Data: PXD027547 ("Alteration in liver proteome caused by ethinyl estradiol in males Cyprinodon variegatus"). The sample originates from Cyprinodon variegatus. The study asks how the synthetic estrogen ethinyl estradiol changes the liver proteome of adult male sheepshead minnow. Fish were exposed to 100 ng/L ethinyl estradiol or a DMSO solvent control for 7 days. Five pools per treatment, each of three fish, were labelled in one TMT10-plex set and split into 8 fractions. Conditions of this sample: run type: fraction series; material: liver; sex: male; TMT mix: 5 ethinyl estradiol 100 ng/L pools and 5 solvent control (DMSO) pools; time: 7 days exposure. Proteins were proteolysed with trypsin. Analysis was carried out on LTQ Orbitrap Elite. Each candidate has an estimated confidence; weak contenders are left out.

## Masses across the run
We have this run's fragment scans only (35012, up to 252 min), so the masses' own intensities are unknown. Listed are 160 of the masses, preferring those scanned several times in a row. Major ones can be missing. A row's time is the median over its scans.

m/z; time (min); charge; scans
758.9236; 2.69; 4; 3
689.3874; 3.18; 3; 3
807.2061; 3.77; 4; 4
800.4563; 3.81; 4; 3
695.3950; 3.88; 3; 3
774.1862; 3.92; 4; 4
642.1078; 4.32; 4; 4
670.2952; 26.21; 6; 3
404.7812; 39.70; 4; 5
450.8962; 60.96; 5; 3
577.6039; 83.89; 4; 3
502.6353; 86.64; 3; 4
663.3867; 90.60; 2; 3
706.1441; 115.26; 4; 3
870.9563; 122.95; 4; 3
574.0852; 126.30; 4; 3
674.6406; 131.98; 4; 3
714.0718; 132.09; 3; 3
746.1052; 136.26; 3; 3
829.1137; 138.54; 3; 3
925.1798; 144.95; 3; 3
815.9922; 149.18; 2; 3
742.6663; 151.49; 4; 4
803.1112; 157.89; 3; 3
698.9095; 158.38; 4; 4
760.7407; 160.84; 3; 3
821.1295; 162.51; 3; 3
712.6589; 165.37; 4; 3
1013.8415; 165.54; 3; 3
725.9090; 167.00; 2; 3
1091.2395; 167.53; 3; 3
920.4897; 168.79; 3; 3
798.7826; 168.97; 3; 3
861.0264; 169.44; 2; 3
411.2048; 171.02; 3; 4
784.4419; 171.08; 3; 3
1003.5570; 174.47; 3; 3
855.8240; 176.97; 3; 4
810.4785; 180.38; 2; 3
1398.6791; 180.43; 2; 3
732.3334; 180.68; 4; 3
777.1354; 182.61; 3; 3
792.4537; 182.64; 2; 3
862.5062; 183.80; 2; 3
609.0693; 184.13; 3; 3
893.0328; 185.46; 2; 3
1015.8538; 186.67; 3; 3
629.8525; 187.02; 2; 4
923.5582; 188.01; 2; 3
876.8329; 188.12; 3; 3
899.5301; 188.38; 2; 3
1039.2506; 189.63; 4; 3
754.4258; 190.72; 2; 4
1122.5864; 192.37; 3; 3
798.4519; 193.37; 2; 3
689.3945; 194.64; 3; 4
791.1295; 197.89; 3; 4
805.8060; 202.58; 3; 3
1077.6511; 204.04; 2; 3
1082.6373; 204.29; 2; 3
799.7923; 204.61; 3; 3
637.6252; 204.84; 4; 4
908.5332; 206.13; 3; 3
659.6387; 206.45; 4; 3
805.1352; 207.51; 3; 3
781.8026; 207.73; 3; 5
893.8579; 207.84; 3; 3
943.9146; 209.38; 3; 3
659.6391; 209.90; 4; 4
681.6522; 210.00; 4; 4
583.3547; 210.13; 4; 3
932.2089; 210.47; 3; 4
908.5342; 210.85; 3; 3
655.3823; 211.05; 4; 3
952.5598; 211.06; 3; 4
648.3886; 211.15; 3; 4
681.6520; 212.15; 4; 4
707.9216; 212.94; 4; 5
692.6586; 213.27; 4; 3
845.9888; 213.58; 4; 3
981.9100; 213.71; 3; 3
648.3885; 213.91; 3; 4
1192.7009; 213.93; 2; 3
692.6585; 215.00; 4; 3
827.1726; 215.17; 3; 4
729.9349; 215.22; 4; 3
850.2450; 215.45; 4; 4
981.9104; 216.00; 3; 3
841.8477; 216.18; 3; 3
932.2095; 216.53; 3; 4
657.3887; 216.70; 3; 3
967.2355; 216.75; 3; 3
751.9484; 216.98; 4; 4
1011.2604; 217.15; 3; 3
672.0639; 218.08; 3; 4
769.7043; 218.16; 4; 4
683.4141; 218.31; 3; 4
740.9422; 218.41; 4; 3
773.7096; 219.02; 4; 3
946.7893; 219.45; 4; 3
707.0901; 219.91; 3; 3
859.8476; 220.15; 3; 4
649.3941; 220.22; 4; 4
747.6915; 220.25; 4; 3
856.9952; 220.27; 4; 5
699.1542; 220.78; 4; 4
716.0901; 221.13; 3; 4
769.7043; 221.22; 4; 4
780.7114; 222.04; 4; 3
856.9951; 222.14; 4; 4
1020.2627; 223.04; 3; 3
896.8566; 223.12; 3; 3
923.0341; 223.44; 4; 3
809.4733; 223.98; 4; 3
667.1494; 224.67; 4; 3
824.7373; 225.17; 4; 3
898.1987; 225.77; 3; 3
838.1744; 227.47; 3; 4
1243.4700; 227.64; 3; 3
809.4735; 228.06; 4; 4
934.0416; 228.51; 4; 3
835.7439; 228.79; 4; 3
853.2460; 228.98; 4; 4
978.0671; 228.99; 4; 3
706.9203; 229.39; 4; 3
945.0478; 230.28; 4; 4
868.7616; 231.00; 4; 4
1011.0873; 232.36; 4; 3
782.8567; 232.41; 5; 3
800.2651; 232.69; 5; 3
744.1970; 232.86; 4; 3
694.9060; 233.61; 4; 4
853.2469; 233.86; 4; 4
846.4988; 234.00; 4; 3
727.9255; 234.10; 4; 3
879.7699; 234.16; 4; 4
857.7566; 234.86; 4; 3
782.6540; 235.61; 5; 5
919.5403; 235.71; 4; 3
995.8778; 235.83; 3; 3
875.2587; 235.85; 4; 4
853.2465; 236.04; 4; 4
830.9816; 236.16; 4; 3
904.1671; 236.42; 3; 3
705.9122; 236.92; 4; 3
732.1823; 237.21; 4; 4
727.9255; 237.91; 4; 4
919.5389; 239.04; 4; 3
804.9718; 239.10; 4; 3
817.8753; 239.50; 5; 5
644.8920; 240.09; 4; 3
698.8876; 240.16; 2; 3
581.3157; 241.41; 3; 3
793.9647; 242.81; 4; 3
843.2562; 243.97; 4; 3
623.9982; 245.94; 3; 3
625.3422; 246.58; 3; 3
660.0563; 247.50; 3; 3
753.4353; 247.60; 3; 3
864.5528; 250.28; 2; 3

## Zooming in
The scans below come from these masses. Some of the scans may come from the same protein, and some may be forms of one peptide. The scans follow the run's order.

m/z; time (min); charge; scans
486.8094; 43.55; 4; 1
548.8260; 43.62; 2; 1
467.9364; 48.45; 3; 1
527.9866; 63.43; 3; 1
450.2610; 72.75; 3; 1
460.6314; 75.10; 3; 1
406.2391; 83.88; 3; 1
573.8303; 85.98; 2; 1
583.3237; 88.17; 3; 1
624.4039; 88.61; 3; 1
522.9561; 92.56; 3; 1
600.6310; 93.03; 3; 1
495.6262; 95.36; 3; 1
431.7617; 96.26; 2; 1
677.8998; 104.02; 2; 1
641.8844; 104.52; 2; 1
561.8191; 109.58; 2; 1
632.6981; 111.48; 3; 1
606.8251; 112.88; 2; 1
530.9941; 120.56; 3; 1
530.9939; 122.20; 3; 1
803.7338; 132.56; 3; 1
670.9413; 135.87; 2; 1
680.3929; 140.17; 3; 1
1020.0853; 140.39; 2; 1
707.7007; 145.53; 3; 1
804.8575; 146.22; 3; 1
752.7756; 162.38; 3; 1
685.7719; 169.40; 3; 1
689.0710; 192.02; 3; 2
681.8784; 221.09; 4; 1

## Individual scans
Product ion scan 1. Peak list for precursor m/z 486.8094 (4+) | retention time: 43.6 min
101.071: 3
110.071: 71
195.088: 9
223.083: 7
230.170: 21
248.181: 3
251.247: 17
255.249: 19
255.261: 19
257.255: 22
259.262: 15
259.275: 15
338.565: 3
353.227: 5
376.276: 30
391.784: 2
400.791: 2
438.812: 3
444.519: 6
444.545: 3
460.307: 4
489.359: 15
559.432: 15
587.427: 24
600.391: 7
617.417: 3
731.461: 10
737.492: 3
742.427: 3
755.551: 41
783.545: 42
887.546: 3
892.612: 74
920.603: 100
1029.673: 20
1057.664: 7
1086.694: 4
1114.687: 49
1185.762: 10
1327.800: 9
Matched peaks:
376.276 → y1
489.359 → y2
617.417 → y3
731.461 → y4
887.546 → y6
587.427 → b1
783.545 → b3
920.603 → b4
1057.664 → b5
353.227 → b5^3+
1114.687 → b6
1327.800 → b8
600.391 → y3-17
559.432 → a1
755.551 → a3
892.612 → a4
1029.673 → a5
1086.694 → a6
195.088 → int. HG
101.071 → immonium Q
110.071 → immonium H
230.170 → intact tag
Candidates:
1. [+229.1629]-K[+229.1629]PVHHGVNQLK[+229.1629] | high, 99%
From: Ribosomal protein L15 (A0A3Q2CWI5)

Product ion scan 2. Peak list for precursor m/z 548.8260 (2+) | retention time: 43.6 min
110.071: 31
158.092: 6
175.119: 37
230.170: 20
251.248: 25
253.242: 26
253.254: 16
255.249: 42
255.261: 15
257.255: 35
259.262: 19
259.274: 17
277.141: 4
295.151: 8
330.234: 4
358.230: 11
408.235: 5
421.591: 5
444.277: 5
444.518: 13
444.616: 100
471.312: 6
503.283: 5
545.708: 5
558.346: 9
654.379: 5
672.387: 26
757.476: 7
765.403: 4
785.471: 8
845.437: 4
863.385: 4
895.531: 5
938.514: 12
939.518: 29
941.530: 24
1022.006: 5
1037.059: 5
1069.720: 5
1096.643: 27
Matched peaks:
175.119 → y1
358.230 → b1
471.312 → b2
558.346 → b3
672.387 → b4
785.471 → b5
158.092 → y1-17
295.151 → y2-17
408.235 → y3-17
654.379 → b4-18
330.234 → a1
757.476 → a5
1096.643 → p
110.071 → immonium H
230.170 → intact tag
Candidates:
1. [+229.1629]-QLSNLHR | high, 99%
From: Ribosomal protein L15 (A0A3Q2CWI5)

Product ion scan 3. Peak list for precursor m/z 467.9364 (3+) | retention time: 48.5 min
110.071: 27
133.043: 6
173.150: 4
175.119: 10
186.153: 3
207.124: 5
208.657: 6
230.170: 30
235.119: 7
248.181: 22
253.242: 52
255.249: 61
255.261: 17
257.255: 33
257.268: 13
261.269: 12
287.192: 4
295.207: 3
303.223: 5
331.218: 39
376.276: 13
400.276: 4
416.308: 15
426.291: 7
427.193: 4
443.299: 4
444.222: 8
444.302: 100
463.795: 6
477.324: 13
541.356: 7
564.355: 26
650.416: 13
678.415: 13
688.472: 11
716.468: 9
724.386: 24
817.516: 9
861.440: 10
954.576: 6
Matched peaks:
376.276 → y1
477.324 → y2
564.355 → y3
724.386 → y4
861.440 → y5
331.218 → b1
444.302 → b2
541.356 → b3
678.415 → b4
426.291 → b2-18
303.223 → a1
416.308 → a2
650.416 → a4
207.124 → int. PH-28
235.119 → int. PH
110.071 → immonium H
133.043 → immonium C(cam)
230.170 → intact tag
Candidates:
1. [+229.1629]-TIPHC[+57.0215]STK[+229.1629] | high, 99%
From: Cytochrome P450 1A (A0A3Q2CQH2)

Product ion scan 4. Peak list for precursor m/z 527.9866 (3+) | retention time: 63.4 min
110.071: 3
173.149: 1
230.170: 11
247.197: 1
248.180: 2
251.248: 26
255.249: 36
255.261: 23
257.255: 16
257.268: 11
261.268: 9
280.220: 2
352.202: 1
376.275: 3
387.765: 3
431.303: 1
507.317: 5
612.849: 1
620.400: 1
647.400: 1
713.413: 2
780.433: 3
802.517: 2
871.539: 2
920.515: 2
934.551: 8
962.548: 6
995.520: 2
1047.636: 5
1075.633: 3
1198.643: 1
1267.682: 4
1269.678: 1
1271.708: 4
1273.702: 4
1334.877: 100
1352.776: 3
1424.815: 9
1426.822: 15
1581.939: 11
Matched peaks:
376.275 → y1
507.317 → y2
620.400 → y3
780.433 → y4
995.520 → y6
802.517 → b3
962.548 → b4
1075.633 → b5
934.551 → a4
1047.636 → a5
1581.939 → p
230.170 → intact tag
Candidates:
1. [+229.1629]-K[+229.1629]SQC[+57.0215]LMK[+229.1629] | fairly high, 90%
From: Glutathione reductase (A0A3Q2DLQ3)

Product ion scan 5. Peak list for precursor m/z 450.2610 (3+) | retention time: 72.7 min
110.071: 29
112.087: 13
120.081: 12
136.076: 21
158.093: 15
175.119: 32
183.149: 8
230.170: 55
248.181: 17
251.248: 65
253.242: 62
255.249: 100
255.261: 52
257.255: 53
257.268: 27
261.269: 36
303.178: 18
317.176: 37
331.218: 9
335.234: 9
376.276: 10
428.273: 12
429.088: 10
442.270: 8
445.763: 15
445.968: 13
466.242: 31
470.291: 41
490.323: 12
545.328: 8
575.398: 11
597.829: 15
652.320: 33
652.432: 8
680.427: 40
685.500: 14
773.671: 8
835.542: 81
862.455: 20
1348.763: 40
Matched peaks:
175.119 → y1
303.178 → y3
466.242 → y4
652.320 → y5
862.455 → y7
331.218 → b1
442.270 → b5^2+
158.093 → y1-17
470.291 → b2-17
680.427 → b4-17
1348.763 → p
112.087 → immonium R-17
136.076 → immonium Y
230.170 → intact tag
Candidates:
1. [+229.1629]-TRPIWYAGR | high, 99%
From: 2-oxoglutarate dehydrogenase complex component E1 (A0A3Q2CVA0)

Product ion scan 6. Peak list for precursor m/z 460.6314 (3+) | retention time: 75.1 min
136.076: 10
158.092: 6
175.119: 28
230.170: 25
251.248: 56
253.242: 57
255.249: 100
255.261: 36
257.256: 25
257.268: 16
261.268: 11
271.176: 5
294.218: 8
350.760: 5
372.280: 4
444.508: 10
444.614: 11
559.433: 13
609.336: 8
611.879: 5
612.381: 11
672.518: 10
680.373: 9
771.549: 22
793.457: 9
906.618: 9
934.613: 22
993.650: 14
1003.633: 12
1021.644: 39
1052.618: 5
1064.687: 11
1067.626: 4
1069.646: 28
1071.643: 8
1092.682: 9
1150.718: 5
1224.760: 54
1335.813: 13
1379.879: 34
Matched peaks:
175.119 → y1
609.336 → y5
680.373 → y6
793.457 → y7
294.218 → b1^2+
350.760 → b2^2+
771.549 → b3
934.613 → b4
1021.644 → b5
1092.682 → b6
158.092 → y1-17
271.176 → y2-17
1003.633 → b5-18
559.433 → a1
672.518 → a2
906.618 → a4
993.650 → a5
1064.687 → a6
1379.879 → p
136.076 → immonium Y
230.170 → intact tag
Candidates:
1. [+229.1629]-K[+229.1629]LAYSALR | high, 99%
From: Cytochrome P450 1A (A0A3Q2CQH2)

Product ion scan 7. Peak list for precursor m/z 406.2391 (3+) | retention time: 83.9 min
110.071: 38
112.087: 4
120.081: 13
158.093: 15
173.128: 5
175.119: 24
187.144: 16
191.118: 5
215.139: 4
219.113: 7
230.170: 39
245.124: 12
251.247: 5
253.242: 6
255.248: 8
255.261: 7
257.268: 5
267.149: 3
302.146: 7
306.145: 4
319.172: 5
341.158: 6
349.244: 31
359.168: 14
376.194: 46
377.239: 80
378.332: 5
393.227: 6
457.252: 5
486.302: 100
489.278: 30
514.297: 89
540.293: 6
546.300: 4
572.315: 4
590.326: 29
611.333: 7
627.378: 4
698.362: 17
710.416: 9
Matched peaks:
175.119 → y1
319.172 → y3
376.194 → y4
489.278 → y5
590.326 → y6
377.239 → b1
514.297 → b2
627.378 → b3
158.093 → y1-17
245.124 → y2-17
302.146 → y3-17
359.168 → y4-17
572.315 → y6-18
710.416 → b4-18
349.244 → a1
486.302 → a2
187.144 → int. LT-28
215.139 → int. LT
110.071 → immonium H
112.087 → immonium R-17
120.081 → immonium F
230.170 → intact tag
Candidates:
1. [+229.1629]-FHLTIGGSR | high, 99%
From: Ribosomal protein L15 (A0A3Q2CWI5)

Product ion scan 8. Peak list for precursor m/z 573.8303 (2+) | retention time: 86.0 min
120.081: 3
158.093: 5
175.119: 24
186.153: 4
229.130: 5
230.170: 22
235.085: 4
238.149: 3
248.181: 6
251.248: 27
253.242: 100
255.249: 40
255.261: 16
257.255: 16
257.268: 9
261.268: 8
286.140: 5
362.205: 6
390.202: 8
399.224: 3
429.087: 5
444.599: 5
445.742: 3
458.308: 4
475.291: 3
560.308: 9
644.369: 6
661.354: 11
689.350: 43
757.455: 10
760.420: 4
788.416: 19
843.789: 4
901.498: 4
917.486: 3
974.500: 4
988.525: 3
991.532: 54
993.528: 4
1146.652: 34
Matched peaks:
175.119 → y1
458.308 → y4
644.369 → y6
757.455 → y7
390.202 → b1
560.308 → b3
689.350 → b4
788.416 → b5
901.498 → b6
158.093 → y1-17
229.130 → y2-17
362.205 → a1
475.291 → a2
661.354 → a4
760.420 → a5
1146.652 → p
286.140 → int. GEV
399.224 → int. IGEV
230.170 → intact tag
Candidates:
1. [+229.1629]-C[+57.0215]IGEVIAR | high, 99%
From: Cytochrome P450 1A (A0A3Q2CQH2)

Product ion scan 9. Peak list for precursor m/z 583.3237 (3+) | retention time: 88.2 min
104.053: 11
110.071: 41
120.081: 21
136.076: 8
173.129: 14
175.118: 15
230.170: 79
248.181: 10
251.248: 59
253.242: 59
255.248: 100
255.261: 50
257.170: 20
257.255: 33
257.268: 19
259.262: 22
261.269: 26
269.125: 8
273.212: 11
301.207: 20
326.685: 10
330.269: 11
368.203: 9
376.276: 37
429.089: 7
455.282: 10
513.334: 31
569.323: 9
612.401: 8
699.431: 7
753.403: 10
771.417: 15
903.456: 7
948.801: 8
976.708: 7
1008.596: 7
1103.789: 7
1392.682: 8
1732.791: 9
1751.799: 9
Matched peaks:
376.276 → y1
513.334 → y2
257.170 → y2^2+
612.401 → y3
699.431 → y4
301.207 → b1
455.282 → b3
569.323 → b4
771.417 → b6
753.403 → b6-18
273.212 → a1
269.125 → int. PGN
104.053 → immonium M
110.071 → immonium H
120.081 → immonium F
230.170 → intact tag
Candidates:
1. [+229.1629]-APGNTTMFSVHK[+229.1629] | high, 99%
From: ADP-ribosylarginine hydrolase (A0A3Q2D4C3)

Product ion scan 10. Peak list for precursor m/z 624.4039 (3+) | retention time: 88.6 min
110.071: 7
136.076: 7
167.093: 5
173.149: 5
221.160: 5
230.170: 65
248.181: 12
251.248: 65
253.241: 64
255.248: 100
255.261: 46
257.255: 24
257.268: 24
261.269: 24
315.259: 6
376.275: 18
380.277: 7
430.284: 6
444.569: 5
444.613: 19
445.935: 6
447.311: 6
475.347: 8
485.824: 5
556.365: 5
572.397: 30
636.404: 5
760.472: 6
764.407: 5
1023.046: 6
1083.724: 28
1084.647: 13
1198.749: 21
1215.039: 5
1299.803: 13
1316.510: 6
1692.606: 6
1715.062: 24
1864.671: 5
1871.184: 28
Matched peaks:
376.275 → y1
475.347 → y2
572.397 → y3
760.472 → y5
1084.647 → y9
430.284 → b2
556.365 → b7^2+
1198.749 → b8
1299.803 → b9
315.259 → a1
1871.184 → p
230.170 → intact tag
Candidates:
1. [+229.1629]-ISK[+229.1629]PGGISTPVK[+229.1629] | high, 99%
From: Zona occludens protein 1 (A0A3Q2EA96)

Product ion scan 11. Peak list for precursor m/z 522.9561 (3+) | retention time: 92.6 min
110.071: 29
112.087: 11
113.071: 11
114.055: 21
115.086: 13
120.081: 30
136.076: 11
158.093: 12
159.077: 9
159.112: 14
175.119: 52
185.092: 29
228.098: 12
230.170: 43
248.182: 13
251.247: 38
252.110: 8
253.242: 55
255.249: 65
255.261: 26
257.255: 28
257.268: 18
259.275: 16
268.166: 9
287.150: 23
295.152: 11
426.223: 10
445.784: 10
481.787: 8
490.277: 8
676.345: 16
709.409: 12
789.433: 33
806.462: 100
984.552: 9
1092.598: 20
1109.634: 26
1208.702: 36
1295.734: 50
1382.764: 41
Matched peaks:
175.119 → y1
426.223 → y3
709.409 → y6
806.462 → y7
481.787 → y8^2+
1109.634 → y9
1208.702 → y10
1295.734 → y11
1382.764 → y12
114.055 → b1
185.092 → b2
158.093 → y1-17
295.152 → y2-17
789.433 → y7-17
1092.598 → y9-17
159.077 → int. AS
252.110 → int. NH
268.166 → int. PGL
490.277 → int. SVFR
110.071 → immonium H
112.087 → immonium R-17
120.081 → immonium F
Candidates:
1. [+42.0106]-AASSVFRPGLLNHR | high, 99%
From: Peroxisomal trans-2-enoyl-CoA reductase (A0A3Q2E876)

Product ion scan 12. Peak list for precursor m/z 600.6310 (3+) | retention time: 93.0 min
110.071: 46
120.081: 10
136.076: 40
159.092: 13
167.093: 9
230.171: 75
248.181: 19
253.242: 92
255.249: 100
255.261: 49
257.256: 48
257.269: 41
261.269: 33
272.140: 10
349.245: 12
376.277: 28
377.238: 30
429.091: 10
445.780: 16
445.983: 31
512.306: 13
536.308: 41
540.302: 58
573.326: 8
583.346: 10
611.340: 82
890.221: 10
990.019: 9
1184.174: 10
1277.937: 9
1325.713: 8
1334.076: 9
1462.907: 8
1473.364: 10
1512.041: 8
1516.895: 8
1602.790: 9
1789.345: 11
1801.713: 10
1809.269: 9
Matched peaks: none
Candidates: not identified

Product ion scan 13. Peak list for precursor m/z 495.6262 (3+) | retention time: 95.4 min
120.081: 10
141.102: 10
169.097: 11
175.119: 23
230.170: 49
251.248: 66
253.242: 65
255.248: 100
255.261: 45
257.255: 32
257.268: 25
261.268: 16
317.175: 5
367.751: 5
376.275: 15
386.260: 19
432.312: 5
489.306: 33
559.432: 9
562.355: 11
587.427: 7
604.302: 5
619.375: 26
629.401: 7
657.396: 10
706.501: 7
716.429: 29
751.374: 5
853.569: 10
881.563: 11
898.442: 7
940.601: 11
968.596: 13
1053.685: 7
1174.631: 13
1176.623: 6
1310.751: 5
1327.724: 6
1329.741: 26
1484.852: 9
Matched peaks:
175.119 → y1
604.302 → y5
751.374 → y6
898.442 → y7
587.427 → b1
367.751 → b2^2+
881.563 → b3
968.596 → b4
1310.751 → b7
559.432 → a1
706.501 → a2
853.569 → a3
940.601 → a4
1484.852 → p
120.081 → immonium F
230.170 → intact tag
Candidates:
1. [+229.1629]-K[+229.1629]FFSLNDR | fairly high, 90%
From: Cytochrome P450 1A (A0A3Q2CQH2)

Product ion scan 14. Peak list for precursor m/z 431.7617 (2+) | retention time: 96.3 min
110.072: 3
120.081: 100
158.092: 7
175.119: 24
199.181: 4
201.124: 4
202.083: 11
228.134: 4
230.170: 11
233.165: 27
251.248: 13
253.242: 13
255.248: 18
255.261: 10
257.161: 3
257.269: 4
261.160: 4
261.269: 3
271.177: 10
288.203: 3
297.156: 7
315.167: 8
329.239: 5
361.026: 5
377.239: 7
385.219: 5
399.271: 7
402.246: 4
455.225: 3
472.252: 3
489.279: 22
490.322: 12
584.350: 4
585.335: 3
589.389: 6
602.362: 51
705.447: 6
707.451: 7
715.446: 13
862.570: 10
Matched peaks: none
Candidates: unknown

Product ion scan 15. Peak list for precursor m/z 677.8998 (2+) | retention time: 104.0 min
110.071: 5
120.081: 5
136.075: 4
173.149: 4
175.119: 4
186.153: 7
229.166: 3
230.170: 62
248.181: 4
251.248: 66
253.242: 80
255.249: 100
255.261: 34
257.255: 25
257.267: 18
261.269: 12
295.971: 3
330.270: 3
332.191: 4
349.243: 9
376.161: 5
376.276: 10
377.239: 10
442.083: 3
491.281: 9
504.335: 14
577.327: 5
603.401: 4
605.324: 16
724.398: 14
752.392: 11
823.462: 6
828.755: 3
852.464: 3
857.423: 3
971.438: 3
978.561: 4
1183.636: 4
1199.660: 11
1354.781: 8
Matched peaks:
376.276 → y1
504.335 → y2
603.401 → y3
978.561 → y6
377.239 → b1
491.281 → b2
605.324 → b3
752.392 → b4
349.243 → a1
577.327 → a3
724.398 → a4
1354.781 → p
120.081 → immonium F
230.170 → intact tag
Candidates:
1. [+229.1629]-FNNFVQK[+229.1629] | high, 99%
From: Cytochrome P450 1A (A0A3Q2CQH2)

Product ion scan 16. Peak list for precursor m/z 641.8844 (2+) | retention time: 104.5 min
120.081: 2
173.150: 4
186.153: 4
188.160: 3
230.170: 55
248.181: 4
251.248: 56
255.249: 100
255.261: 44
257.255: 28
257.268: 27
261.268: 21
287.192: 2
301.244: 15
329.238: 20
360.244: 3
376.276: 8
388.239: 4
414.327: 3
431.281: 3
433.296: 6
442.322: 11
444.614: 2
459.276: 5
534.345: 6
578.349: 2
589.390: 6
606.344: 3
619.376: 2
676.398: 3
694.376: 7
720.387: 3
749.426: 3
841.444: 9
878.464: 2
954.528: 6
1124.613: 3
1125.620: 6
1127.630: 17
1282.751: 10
Matched peaks:
376.276 → y1
433.296 → y2
534.345 → y3
694.376 → y4
841.444 → y5
954.528 → y6
329.238 → b1
442.322 → b2
589.390 → b3
749.426 → b4
301.244 → a1
414.327 → a2
1282.751 → p
120.081 → immonium F
230.170 → intact tag
Candidates:
1. [+229.1629]-VIFC[+57.0215]TGK[+229.1629] | high, 99%
From: 2-oxoglutarate dehydrogenase complex component E1 (A0A3Q2CVA0)
Likely interfering peptide: [+229.1629]-GTAFGGWK[+229.1629] (2+, m/z 641.37): b2 388.239, b3 459.276, b4 606.344, y3 619.376, y4 676.398, b6 720.387

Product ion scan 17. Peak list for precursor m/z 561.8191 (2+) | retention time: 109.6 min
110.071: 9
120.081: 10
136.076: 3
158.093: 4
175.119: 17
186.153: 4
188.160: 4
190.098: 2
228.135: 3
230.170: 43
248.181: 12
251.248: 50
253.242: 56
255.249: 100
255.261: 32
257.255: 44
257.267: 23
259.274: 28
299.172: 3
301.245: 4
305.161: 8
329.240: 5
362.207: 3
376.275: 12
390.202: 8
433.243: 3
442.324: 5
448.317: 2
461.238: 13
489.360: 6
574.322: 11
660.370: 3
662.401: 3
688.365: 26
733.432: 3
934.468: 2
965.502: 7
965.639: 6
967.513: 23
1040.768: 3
Matched peaks:
175.119 → y1
662.401 → y5
733.432 → y6
390.202 → b1
461.238 → b2
574.322 → b3
688.365 → b4
158.093 → y1-17
305.161 → y2-17
362.207 → a1
433.243 → a2
660.370 → a4
120.081 → immonium F
230.170 → intact tag
Candidates:
1. [+229.1629]-C[+57.0215]ALNIFR | high, 98%
From: 26S proteasome non-ATPase regulatory subunit 2 (A0A3Q2CFX6)

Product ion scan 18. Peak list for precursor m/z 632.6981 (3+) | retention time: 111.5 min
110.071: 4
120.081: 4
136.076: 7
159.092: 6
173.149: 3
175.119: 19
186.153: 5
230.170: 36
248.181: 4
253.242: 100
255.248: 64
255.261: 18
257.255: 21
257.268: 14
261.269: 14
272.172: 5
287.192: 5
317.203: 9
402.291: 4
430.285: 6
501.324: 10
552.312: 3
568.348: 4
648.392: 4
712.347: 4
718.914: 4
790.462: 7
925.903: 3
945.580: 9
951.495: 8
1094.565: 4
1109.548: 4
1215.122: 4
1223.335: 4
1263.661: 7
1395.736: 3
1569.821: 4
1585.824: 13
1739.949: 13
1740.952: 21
Matched peaks:
175.119 → y1
945.580 → y6
317.203 → b1
430.285 → b2
501.324 → b3
648.392 → b4
951.495 → b7
718.914 → b10^2+
402.291 → a2
120.081 → immonium F
159.092 → immonium W
230.170 → intact tag
Candidates:
1. [+229.1629]-SLAFSTDK[+229.1629]AGVWR | fairly high, 95%
From: Cytochrome P450 1A (A0A3Q2CQH2)

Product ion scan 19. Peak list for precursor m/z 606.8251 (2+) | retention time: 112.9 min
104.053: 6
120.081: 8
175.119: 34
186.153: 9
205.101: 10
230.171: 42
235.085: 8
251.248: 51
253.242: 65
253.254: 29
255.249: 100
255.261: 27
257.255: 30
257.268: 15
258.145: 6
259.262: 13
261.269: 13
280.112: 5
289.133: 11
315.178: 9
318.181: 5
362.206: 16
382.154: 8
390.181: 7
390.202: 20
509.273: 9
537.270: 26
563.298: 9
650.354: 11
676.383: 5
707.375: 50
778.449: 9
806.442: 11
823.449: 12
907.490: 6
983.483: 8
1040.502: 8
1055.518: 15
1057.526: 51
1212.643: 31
Matched peaks:
175.119 → y1
563.298 → y5
676.383 → y6
823.449 → y7
390.202 → b1
537.270 → b2
650.354 → b3
707.375 → b4
806.442 → b5
907.490 → b6
289.133 → y2-17
390.181 → y3-17
362.206 → a1
509.273 → a2
778.449 → a5
1212.643 → p
258.145 → int. GVT
318.181 → int. FLG
104.053 → immonium M
120.081 → immonium F
230.171 → intact tag
Candidates:
1. [+229.1629]-C[+57.0215]FLGVTMR | high, 99%
From: Cytochrome P450 1A (A0A3Q2CQH2)

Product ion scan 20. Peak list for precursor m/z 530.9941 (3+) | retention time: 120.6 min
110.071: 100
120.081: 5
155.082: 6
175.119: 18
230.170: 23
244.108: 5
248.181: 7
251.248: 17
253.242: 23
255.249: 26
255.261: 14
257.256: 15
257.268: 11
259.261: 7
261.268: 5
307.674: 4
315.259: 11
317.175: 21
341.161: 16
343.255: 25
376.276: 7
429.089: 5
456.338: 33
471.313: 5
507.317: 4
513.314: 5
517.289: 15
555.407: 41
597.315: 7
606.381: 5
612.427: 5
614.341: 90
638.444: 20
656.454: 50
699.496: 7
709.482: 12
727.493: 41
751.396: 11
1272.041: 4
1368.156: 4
Matched peaks:
175.119 → y1
517.289 → y4
614.341 → y5
307.674 → y5^2+
751.396 → y6
343.255 → b1
456.338 → b2
555.407 → b3
656.454 → b4
727.493 → b5
597.315 → y5-17
638.444 → b4-18
709.482 → b5-18
315.259 → a1
699.496 → a5
155.082 → int. PG
244.108 → int. GW
341.161 → int. PGW
110.071 → immonium H
230.170 → intact tag
Candidates:
1. [+229.1629]-ILVTAIHPGWVR | high, 99%
From: C-factor-like (A0A3Q2CLN1)

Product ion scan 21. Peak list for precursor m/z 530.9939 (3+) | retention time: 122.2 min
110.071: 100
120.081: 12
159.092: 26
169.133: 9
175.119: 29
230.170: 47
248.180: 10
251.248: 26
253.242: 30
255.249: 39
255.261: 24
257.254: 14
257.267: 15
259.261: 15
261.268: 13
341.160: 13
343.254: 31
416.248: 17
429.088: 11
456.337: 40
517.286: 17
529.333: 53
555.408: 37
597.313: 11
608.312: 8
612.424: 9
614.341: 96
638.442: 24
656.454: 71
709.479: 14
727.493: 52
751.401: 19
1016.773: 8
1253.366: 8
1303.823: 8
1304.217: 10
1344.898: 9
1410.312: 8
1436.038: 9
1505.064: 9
Same precursor as scan 20, but 2 min later. The peaks in common include scan 20's b2, b3, b4, b5, y1, y4, y5 and y6.
Matched peaks:
175.119 → y1
517.286 → y4
614.341 → y5
751.401 → y6
343.254 → b1
456.337 → b2
555.408 → b3
656.454 → b4
727.493 → b5
597.313 → y5-17
638.442 → b4-18
709.479 → b5-18
341.160 → int. PGW
110.071 → immonium H
159.092 → immonium W
230.170 → intact tag
Candidates:
1. [+229.1629]-ILVTAIHPGWVR | high, 99%
From: C-factor-like (A0A3Q2CLN1)

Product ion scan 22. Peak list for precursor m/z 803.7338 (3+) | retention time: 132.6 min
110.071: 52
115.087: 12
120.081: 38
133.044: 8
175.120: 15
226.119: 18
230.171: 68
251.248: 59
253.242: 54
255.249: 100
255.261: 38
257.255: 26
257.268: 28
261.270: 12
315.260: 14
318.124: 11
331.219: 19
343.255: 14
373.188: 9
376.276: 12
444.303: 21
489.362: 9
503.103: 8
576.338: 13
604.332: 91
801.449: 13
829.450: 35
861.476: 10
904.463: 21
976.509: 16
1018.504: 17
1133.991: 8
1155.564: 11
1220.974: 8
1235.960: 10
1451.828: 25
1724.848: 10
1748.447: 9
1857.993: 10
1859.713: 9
Matched peaks:
175.120 → y1
904.463 → y8
1018.504 → y9
1155.564 → y10
331.219 → b1
444.303 → b2
604.332 → b3
829.450 → b5
976.509 → b6
318.124 → y2-17
373.188 → y6-17^2+
576.338 → a3
801.449 → a5
110.071 → immonium H
120.081 → immonium F
133.044 → immonium C(cam)
230.171 → intact tag
Candidates:
1. [+229.1629]-TLC[+57.0215]PQFMFHNAASNIIC[+57.0215]R | high, 99%
From: Cytochrome P450 2J6-like (A0A3Q2CWQ5)

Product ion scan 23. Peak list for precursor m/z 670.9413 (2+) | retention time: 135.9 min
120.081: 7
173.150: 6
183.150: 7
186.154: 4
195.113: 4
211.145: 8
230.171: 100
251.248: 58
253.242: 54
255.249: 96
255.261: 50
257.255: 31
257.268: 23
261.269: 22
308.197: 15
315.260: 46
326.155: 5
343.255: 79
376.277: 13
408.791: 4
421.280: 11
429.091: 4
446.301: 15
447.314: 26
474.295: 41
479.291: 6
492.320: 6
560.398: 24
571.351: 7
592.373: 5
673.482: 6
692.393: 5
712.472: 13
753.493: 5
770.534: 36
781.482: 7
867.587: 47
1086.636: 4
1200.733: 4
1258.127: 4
Matched peaks:
376.277 → y1
447.314 → y2
560.398 → y3
673.482 → y4
770.534 → y5
867.587 → y6
343.255 → b1
474.295 → b2
571.351 → b3
781.482 → b5
315.260 → a1
446.301 → a2
753.493 → a5
308.197 → int. PPL
326.155 → int. MPP
421.280 → int. PPLI
492.320 → int. PPLIA
230.171 → intact tag
Candidates:
1. [+229.1629]-LMPPLIAK[+229.1629] | high, 99%
From: Transportin 2a (A0A3Q2G9T1)

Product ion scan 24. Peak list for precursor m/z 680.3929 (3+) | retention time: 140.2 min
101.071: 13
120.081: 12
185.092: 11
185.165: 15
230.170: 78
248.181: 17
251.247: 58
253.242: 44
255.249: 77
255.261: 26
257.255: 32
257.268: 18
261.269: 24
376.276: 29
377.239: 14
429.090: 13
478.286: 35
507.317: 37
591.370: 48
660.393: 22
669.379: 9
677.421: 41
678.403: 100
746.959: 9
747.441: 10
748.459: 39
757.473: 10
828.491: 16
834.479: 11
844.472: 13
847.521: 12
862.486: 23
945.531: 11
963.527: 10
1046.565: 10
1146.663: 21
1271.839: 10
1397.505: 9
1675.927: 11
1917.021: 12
Matched peaks:
376.276 → y1
507.317 → y2
677.421 → y4
748.459 → y5
847.521 → y6
377.239 → b1
478.286 → b2
591.370 → b3
678.403 → b4
862.486 → b6
963.527 → b7
660.393 → b4-18
844.472 → b6-18
945.531 → b7-18
1046.565 → b8-18
185.092 → int. SP
101.071 → immonium Q
120.081 → immonium F
230.170 → intact tag
Candidates:
1. [+229.1629]-FTISPSTTQVAGIMK[+229.1629] | high, 99%
From: F-actin-capping protein subunit alpha (A0A3Q2GFF1)

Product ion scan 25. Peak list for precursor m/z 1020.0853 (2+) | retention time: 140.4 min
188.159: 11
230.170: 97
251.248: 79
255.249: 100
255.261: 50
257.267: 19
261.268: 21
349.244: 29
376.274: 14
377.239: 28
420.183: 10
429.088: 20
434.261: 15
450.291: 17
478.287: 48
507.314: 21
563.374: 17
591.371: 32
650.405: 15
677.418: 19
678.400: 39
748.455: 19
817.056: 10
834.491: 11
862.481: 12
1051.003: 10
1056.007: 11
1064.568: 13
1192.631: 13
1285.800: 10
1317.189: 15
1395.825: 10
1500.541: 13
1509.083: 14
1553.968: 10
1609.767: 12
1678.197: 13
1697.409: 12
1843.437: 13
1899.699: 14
Same neutral mass as scan 24, in a different charge state and at about the same time. The peaks in common include that scan's b2, b3, b4, b6, y1, y2, y4 and y5.
Matched peaks:
376.274 → y1
507.314 → y2
677.418 → y4
748.455 → y5
377.239 → b1
478.287 → b2
591.371 → b3
678.400 → b4
862.481 → b6
1064.568 → b8
1192.631 → b9
349.244 → a1
450.291 → a2
563.374 → a3
650.405 → a4
834.491 → a6
230.170 → intact tag
Candidates:
1. [+229.1629]-FTISPSTTQVAGIMK[+229.1629] | high, 99%
From: F-actin-capping protein subunit alpha (A0A3Q2GFF1)

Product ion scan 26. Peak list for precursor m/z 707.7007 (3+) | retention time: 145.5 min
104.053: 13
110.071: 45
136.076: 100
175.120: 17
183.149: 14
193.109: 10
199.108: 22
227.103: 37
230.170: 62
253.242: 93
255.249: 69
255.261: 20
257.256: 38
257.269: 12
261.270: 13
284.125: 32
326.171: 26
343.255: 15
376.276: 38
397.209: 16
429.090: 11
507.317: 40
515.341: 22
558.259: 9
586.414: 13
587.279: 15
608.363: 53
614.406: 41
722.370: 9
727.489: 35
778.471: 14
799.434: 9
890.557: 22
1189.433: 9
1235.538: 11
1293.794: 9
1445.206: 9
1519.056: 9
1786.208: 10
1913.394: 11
Matched peaks:
376.276 → y1
507.317 → y2
608.363 → y3
778.471 → y5
397.209 → b4
722.370 → b7
183.149 → a2
284.125 → int. PGE
326.171 → int. PLD
558.259 → int. PLDMT
104.053 → immonium M
136.076 → immonium Y
230.170 → intact tag
Candidates:
1. LPGEPLDMTPEYGLTMK[+229.1629] | fairly high, 90%
From: Cytochrome P450 1A (A0A3Q2CQH2)

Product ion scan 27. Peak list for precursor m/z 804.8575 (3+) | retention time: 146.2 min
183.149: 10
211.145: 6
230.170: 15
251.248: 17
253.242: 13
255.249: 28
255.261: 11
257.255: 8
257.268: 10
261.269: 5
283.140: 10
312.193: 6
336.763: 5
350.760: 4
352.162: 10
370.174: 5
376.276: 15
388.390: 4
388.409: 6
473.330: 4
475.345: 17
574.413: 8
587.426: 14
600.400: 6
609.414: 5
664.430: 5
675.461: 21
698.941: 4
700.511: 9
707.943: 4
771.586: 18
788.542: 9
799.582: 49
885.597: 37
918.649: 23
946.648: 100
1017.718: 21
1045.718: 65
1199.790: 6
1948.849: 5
Matched peaks:
376.276 → y1
475.345 → y2
574.413 → y3
675.461 → y4
788.542 → y5
885.597 → y6
587.426 → b1
700.511 → b2
350.760 → b2^2+
799.582 → b3
946.648 → b4
1045.718 → b5
1199.790 → b7
600.400 → b7^2+
664.430 → b8^2+
707.943 → b9^2+
698.941 → b9-18^2+
771.586 → a3
918.649 → a4
1017.718 → a5
183.149 → int. IP-28
211.145 → int. IP
283.140 → int. PGQ
312.193 → int. PLT
370.174 → int. PGQS
230.170 → intact tag
Candidates:
1. [+229.1629]-K[+229.1629]LVFVPGQSIPLTVVK[+229.1629] | high, 99%
From: Arginine--tRNA ligase, cytoplasmic (A0A3Q2DE16)

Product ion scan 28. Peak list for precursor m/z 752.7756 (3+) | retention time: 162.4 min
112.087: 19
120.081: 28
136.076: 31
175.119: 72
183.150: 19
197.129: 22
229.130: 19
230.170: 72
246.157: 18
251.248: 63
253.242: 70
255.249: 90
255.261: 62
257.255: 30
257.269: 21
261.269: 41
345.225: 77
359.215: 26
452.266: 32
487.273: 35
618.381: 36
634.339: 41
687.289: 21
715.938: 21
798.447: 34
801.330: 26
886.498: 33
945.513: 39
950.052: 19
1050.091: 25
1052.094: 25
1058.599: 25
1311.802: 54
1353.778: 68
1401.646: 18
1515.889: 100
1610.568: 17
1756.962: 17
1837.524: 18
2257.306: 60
Matched peaks:
175.119 → y1
246.157 → y2
345.225 → y3
798.447 → y8
945.513 → y9
1058.599 → y10
1353.778 → y13
359.215 → b1
487.273 → b3
634.339 → b4
452.266 → b6^2+
1311.802 → b10
1515.889 → b12
229.130 → y2-17
886.498 → b6-17
197.129 → int. PV
112.087 → immonium R-17
120.081 → immonium F
230.170 → intact tag
Candidates:
1. [+229.1629]-EAGFLRPVVIFGPIADVAR | high, 99%
From: Zona occludens protein 1 (A0A3Q2EA96)

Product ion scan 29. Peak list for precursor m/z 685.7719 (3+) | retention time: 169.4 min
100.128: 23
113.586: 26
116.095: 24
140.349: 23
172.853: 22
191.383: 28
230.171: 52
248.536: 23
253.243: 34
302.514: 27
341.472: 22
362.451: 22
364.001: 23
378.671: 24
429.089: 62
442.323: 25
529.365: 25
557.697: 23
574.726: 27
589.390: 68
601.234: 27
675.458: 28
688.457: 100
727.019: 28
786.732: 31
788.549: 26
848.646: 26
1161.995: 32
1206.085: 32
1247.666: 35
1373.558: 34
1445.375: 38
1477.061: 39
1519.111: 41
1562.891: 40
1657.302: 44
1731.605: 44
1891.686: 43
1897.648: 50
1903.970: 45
Against scan 27, the neutral mass is about 357.26 Da lighter. Recurring here: scan 27's y4 and y5. Shifted by that mass: that scan's b3 to 442.323 (b2 here), b4 to 589.390 (b3 here), b5 to 688.457 (b4 here).
Matched peaks:
675.458 → y4
788.549 → y5
442.323 → b2
589.390 → b3
688.457 → b4
230.171 → intact tag
Candidates:
1. [+229.1629]-LVFVPGQSIPLTVVK[+229.1629] | medium, 75%
2. another sequence or form | very low, 25%
From: Arginine--tRNA ligase, cytoplasmic (A0A3Q2DE16), if the peptide is right

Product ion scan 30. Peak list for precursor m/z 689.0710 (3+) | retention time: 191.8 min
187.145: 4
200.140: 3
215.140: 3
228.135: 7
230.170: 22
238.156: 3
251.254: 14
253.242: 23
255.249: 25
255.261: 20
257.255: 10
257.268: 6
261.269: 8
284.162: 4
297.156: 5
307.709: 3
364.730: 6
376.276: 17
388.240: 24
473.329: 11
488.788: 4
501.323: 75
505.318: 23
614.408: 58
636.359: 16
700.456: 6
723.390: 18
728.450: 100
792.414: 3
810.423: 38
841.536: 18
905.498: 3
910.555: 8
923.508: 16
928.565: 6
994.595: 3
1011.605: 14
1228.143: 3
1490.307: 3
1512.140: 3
Matched peaks:
376.276 → y1
505.318 → y2
636.359 → y3
723.390 → y4
810.423 → y5
923.508 → y6
388.240 → b2
501.323 → b3
614.408 → b4
728.450 → b5
841.536 → b6
928.565 → b7
792.414 → y5-18
905.498 → y6-18
910.555 → b7-18
1011.605 → b8-18
473.329 → a3
700.456 → a5
187.145 → int. TL-28
200.140 → int. IN-28
215.140 → int. TL
228.135 → int. IN
230.170 → intact tag
Candidates:
1. [+229.1629]-SAIINISTLLSSMEK[+229.1629] | high, 99%
From: C-factor-like (A0A3Q2CLN1)

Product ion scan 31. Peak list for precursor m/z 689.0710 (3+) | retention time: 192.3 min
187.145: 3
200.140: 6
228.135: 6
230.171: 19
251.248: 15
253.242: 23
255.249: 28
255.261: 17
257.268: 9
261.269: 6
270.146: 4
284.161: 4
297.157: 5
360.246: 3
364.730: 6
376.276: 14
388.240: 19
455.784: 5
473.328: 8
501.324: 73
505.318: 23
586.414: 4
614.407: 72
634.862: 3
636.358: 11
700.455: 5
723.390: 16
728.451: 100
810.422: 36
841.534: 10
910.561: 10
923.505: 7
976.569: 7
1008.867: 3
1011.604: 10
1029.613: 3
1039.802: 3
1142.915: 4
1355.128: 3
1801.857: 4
The same precursor as scan 30 and at about the same time. Recurring here: that scan's b5, b6, y1, y2, y3, y4, y5 and y6.
Matched peaks:
376.276 → y1
505.318 → y2
636.358 → y3
723.390 → y4
810.422 → y5
923.505 → y6
388.240 → b2
501.324 → b3
614.407 → b4
728.451 → b5
841.534 → b6
1029.613 → b8
910.561 → b7-18
1011.604 → b8-18
360.246 → a2
473.328 → a3
586.414 → a4
700.455 → a5
200.140 → int. IN-28
228.135 → int. IN
230.171 → intact tag
Candidates:
1. [+229.1629]-SAIINISTLLSSMEK[+229.1629] | high, 99%
From: C-factor-like (A0A3Q2CLN1)

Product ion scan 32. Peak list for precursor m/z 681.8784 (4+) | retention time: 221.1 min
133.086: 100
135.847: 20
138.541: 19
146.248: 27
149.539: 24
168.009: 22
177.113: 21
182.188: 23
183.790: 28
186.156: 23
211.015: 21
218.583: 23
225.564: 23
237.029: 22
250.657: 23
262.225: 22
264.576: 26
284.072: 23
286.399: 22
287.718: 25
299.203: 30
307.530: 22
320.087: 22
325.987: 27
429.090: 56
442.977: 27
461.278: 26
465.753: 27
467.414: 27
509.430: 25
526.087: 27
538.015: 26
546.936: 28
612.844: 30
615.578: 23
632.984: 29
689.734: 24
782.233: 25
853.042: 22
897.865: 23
Matched peaks: none
Candidates: unassigned

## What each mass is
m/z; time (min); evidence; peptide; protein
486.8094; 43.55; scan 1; [+229.1629]-K[+229.1629]PVHHGVNQLK[+229.1629]; Ribosomal protein L15 (A0A3Q2CWI5)
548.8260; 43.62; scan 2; [+229.1629]-QLSNLHR; Ribosomal protein L15 (A0A3Q2CWI5)
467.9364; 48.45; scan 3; [+229.1629]-TIPHC[+57.0215]STK[+229.1629]; Cytochrome P450 1A (A0A3Q2CQH2)
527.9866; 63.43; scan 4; [+229.1629]-K[+229.1629]SQC[+57.0215]LMK[+229.1629]; Glutathione reductase (A0A3Q2DLQ3)
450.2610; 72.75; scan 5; [+229.1629]-TRPIWYAGR; 2-oxoglutarate dehydrogenase complex component E1 (A0A3Q2CVA0)
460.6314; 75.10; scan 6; [+229.1629]-K[+229.1629]LAYSALR; Cytochrome P450 1A (A0A3Q2CQH2)
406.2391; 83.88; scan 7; [+229.1629]-FHLTIGGSR; Ribosomal protein L15 (A0A3Q2CWI5)
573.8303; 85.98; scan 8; [+229.1629]-C[+57.0215]IGEVIAR; Cytochrome P450 1A (A0A3Q2CQH2)
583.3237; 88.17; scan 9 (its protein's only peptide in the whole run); [+229.1629]-APGNTTMFSVHK[+229.1629]; ADP-ribosylarginine hydrolase (A0A3Q2D4C3) (rests on one peptide)
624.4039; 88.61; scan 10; [+229.1629]-ISK[+229.1629]PGGISTPVK[+229.1629]; Zona occludens protein 1 (A0A3Q2EA96)
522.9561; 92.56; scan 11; [+42.0106]-AASSVFRPGLLNHR; Peroxisomal trans-2-enoyl-CoA reductase (A0A3Q2E876)
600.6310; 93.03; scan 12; unknown; -
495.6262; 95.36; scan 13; [+229.1629]-K[+229.1629]FFSLNDR; Cytochrome P450 1A (A0A3Q2CQH2)
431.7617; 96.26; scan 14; unknown; -
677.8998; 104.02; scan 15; [+229.1629]-FNNFVQK[+229.1629]; Cytochrome P450 1A (A0A3Q2CQH2)
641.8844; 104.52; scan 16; [+229.1629]-VIFC[+57.0215]TGK[+229.1629]; 2-oxoglutarate dehydrogenase complex component E1 (A0A3Q2CVA0)
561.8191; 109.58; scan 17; [+229.1629]-C[+57.0215]ALNIFR; 26S proteasome non-ATPase regulatory subunit 2 (A0A3Q2CFX6)
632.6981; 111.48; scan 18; [+229.1629]-SLAFSTDK[+229.1629]AGVWR; Cytochrome P450 1A (A0A3Q2CQH2)
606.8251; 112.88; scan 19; [+229.1629]-C[+57.0215]FLGVTMR; Cytochrome P450 1A (A0A3Q2CQH2)
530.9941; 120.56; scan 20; [+229.1629]-ILVTAIHPGWVR; C-factor-like (A0A3Q2CLN1)
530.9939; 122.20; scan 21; [+229.1629]-ILVTAIHPGWVR; C-factor-like (A0A3Q2CLN1)
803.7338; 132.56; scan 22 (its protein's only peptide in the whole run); [+229.1629]-TLC[+57.0215]PQFMFHNAASNIIC[+57.0215]R; Cytochrome P450 2J6-like (A0A3Q2CWQ5) (rests on one peptide)
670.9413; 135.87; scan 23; [+229.1629]-LMPPLIAK[+229.1629]; Transportin 2a (A0A3Q2G9T1)
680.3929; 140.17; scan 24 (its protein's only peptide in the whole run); [+229.1629]-FTISPSTTQVAGIMK[+229.1629]; F-actin-capping protein subunit alpha (A0A3Q2GFF1) (rests on one peptide)
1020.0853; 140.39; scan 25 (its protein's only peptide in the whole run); [+229.1629]-FTISPSTTQVAGIMK[+229.1629]; F-actin-capping protein subunit alpha (A0A3Q2GFF1) (rests on one peptide)
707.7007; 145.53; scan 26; LPGEPLDMTPEYGLTMK[+229.1629]; Cytochrome P450 1A (A0A3Q2CQH2)
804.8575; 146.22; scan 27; [+229.1629]-K[+229.1629]LVFVPGQSIPLTVVK[+229.1629]; Arginine--tRNA ligase, cytoplasmic (A0A3Q2DE16)
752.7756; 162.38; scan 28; [+229.1629]-EAGFLRPVVIFGPIADVAR; Zona occludens protein 1 (A0A3Q2EA96)
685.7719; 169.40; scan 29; [+229.1629]-LVFVPGQSIPLTVVK[+229.1629] (uncertain); Arginine--tRNA ligase, cytoplasmic (A0A3Q2DE16), if the peptide is right
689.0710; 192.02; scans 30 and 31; [+229.1629]-SAIINISTLLSSMEK[+229.1629]; C-factor-like (A0A3Q2CLN1)
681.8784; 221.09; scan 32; unknown; -

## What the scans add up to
- Scans 1, 2 and 7: 3 peptides of Ribosomal protein L15 (A0A3Q2CWI5). These scans cover residues 32-38, 83-93 and 180-188 of its 204 residues.
- Scans 3, 6, 8, 13, 15, 18, 19 and 26: 8 peptides of Cytochrome P450 1A (A0A3Q2CQH2). These scans cover residues 125-137, 141-148, 255-269, 390-397, 463-470, 489-505 and 509-516 of its 521 residues.
- Scans 5 and 16: 2 peptides of 2-oxoglutarate dehydrogenase complex component E1 (A0A3Q2CVA0). These scans cover residues 709-715 and 788-796 of its 835 residues.
- Scans 10 and 28: 2 peptides of Zona occludens protein 1 (A0A3Q2EA96). These scans cover residues 432-443 and 726-744 of its 1760 residues.
- Scans 20, 21, 30 and 31: 2 peptides of C-factor-like (A0A3Q2CLN1). These scans cover residues 6-20 and 56-67 of its 111 residues.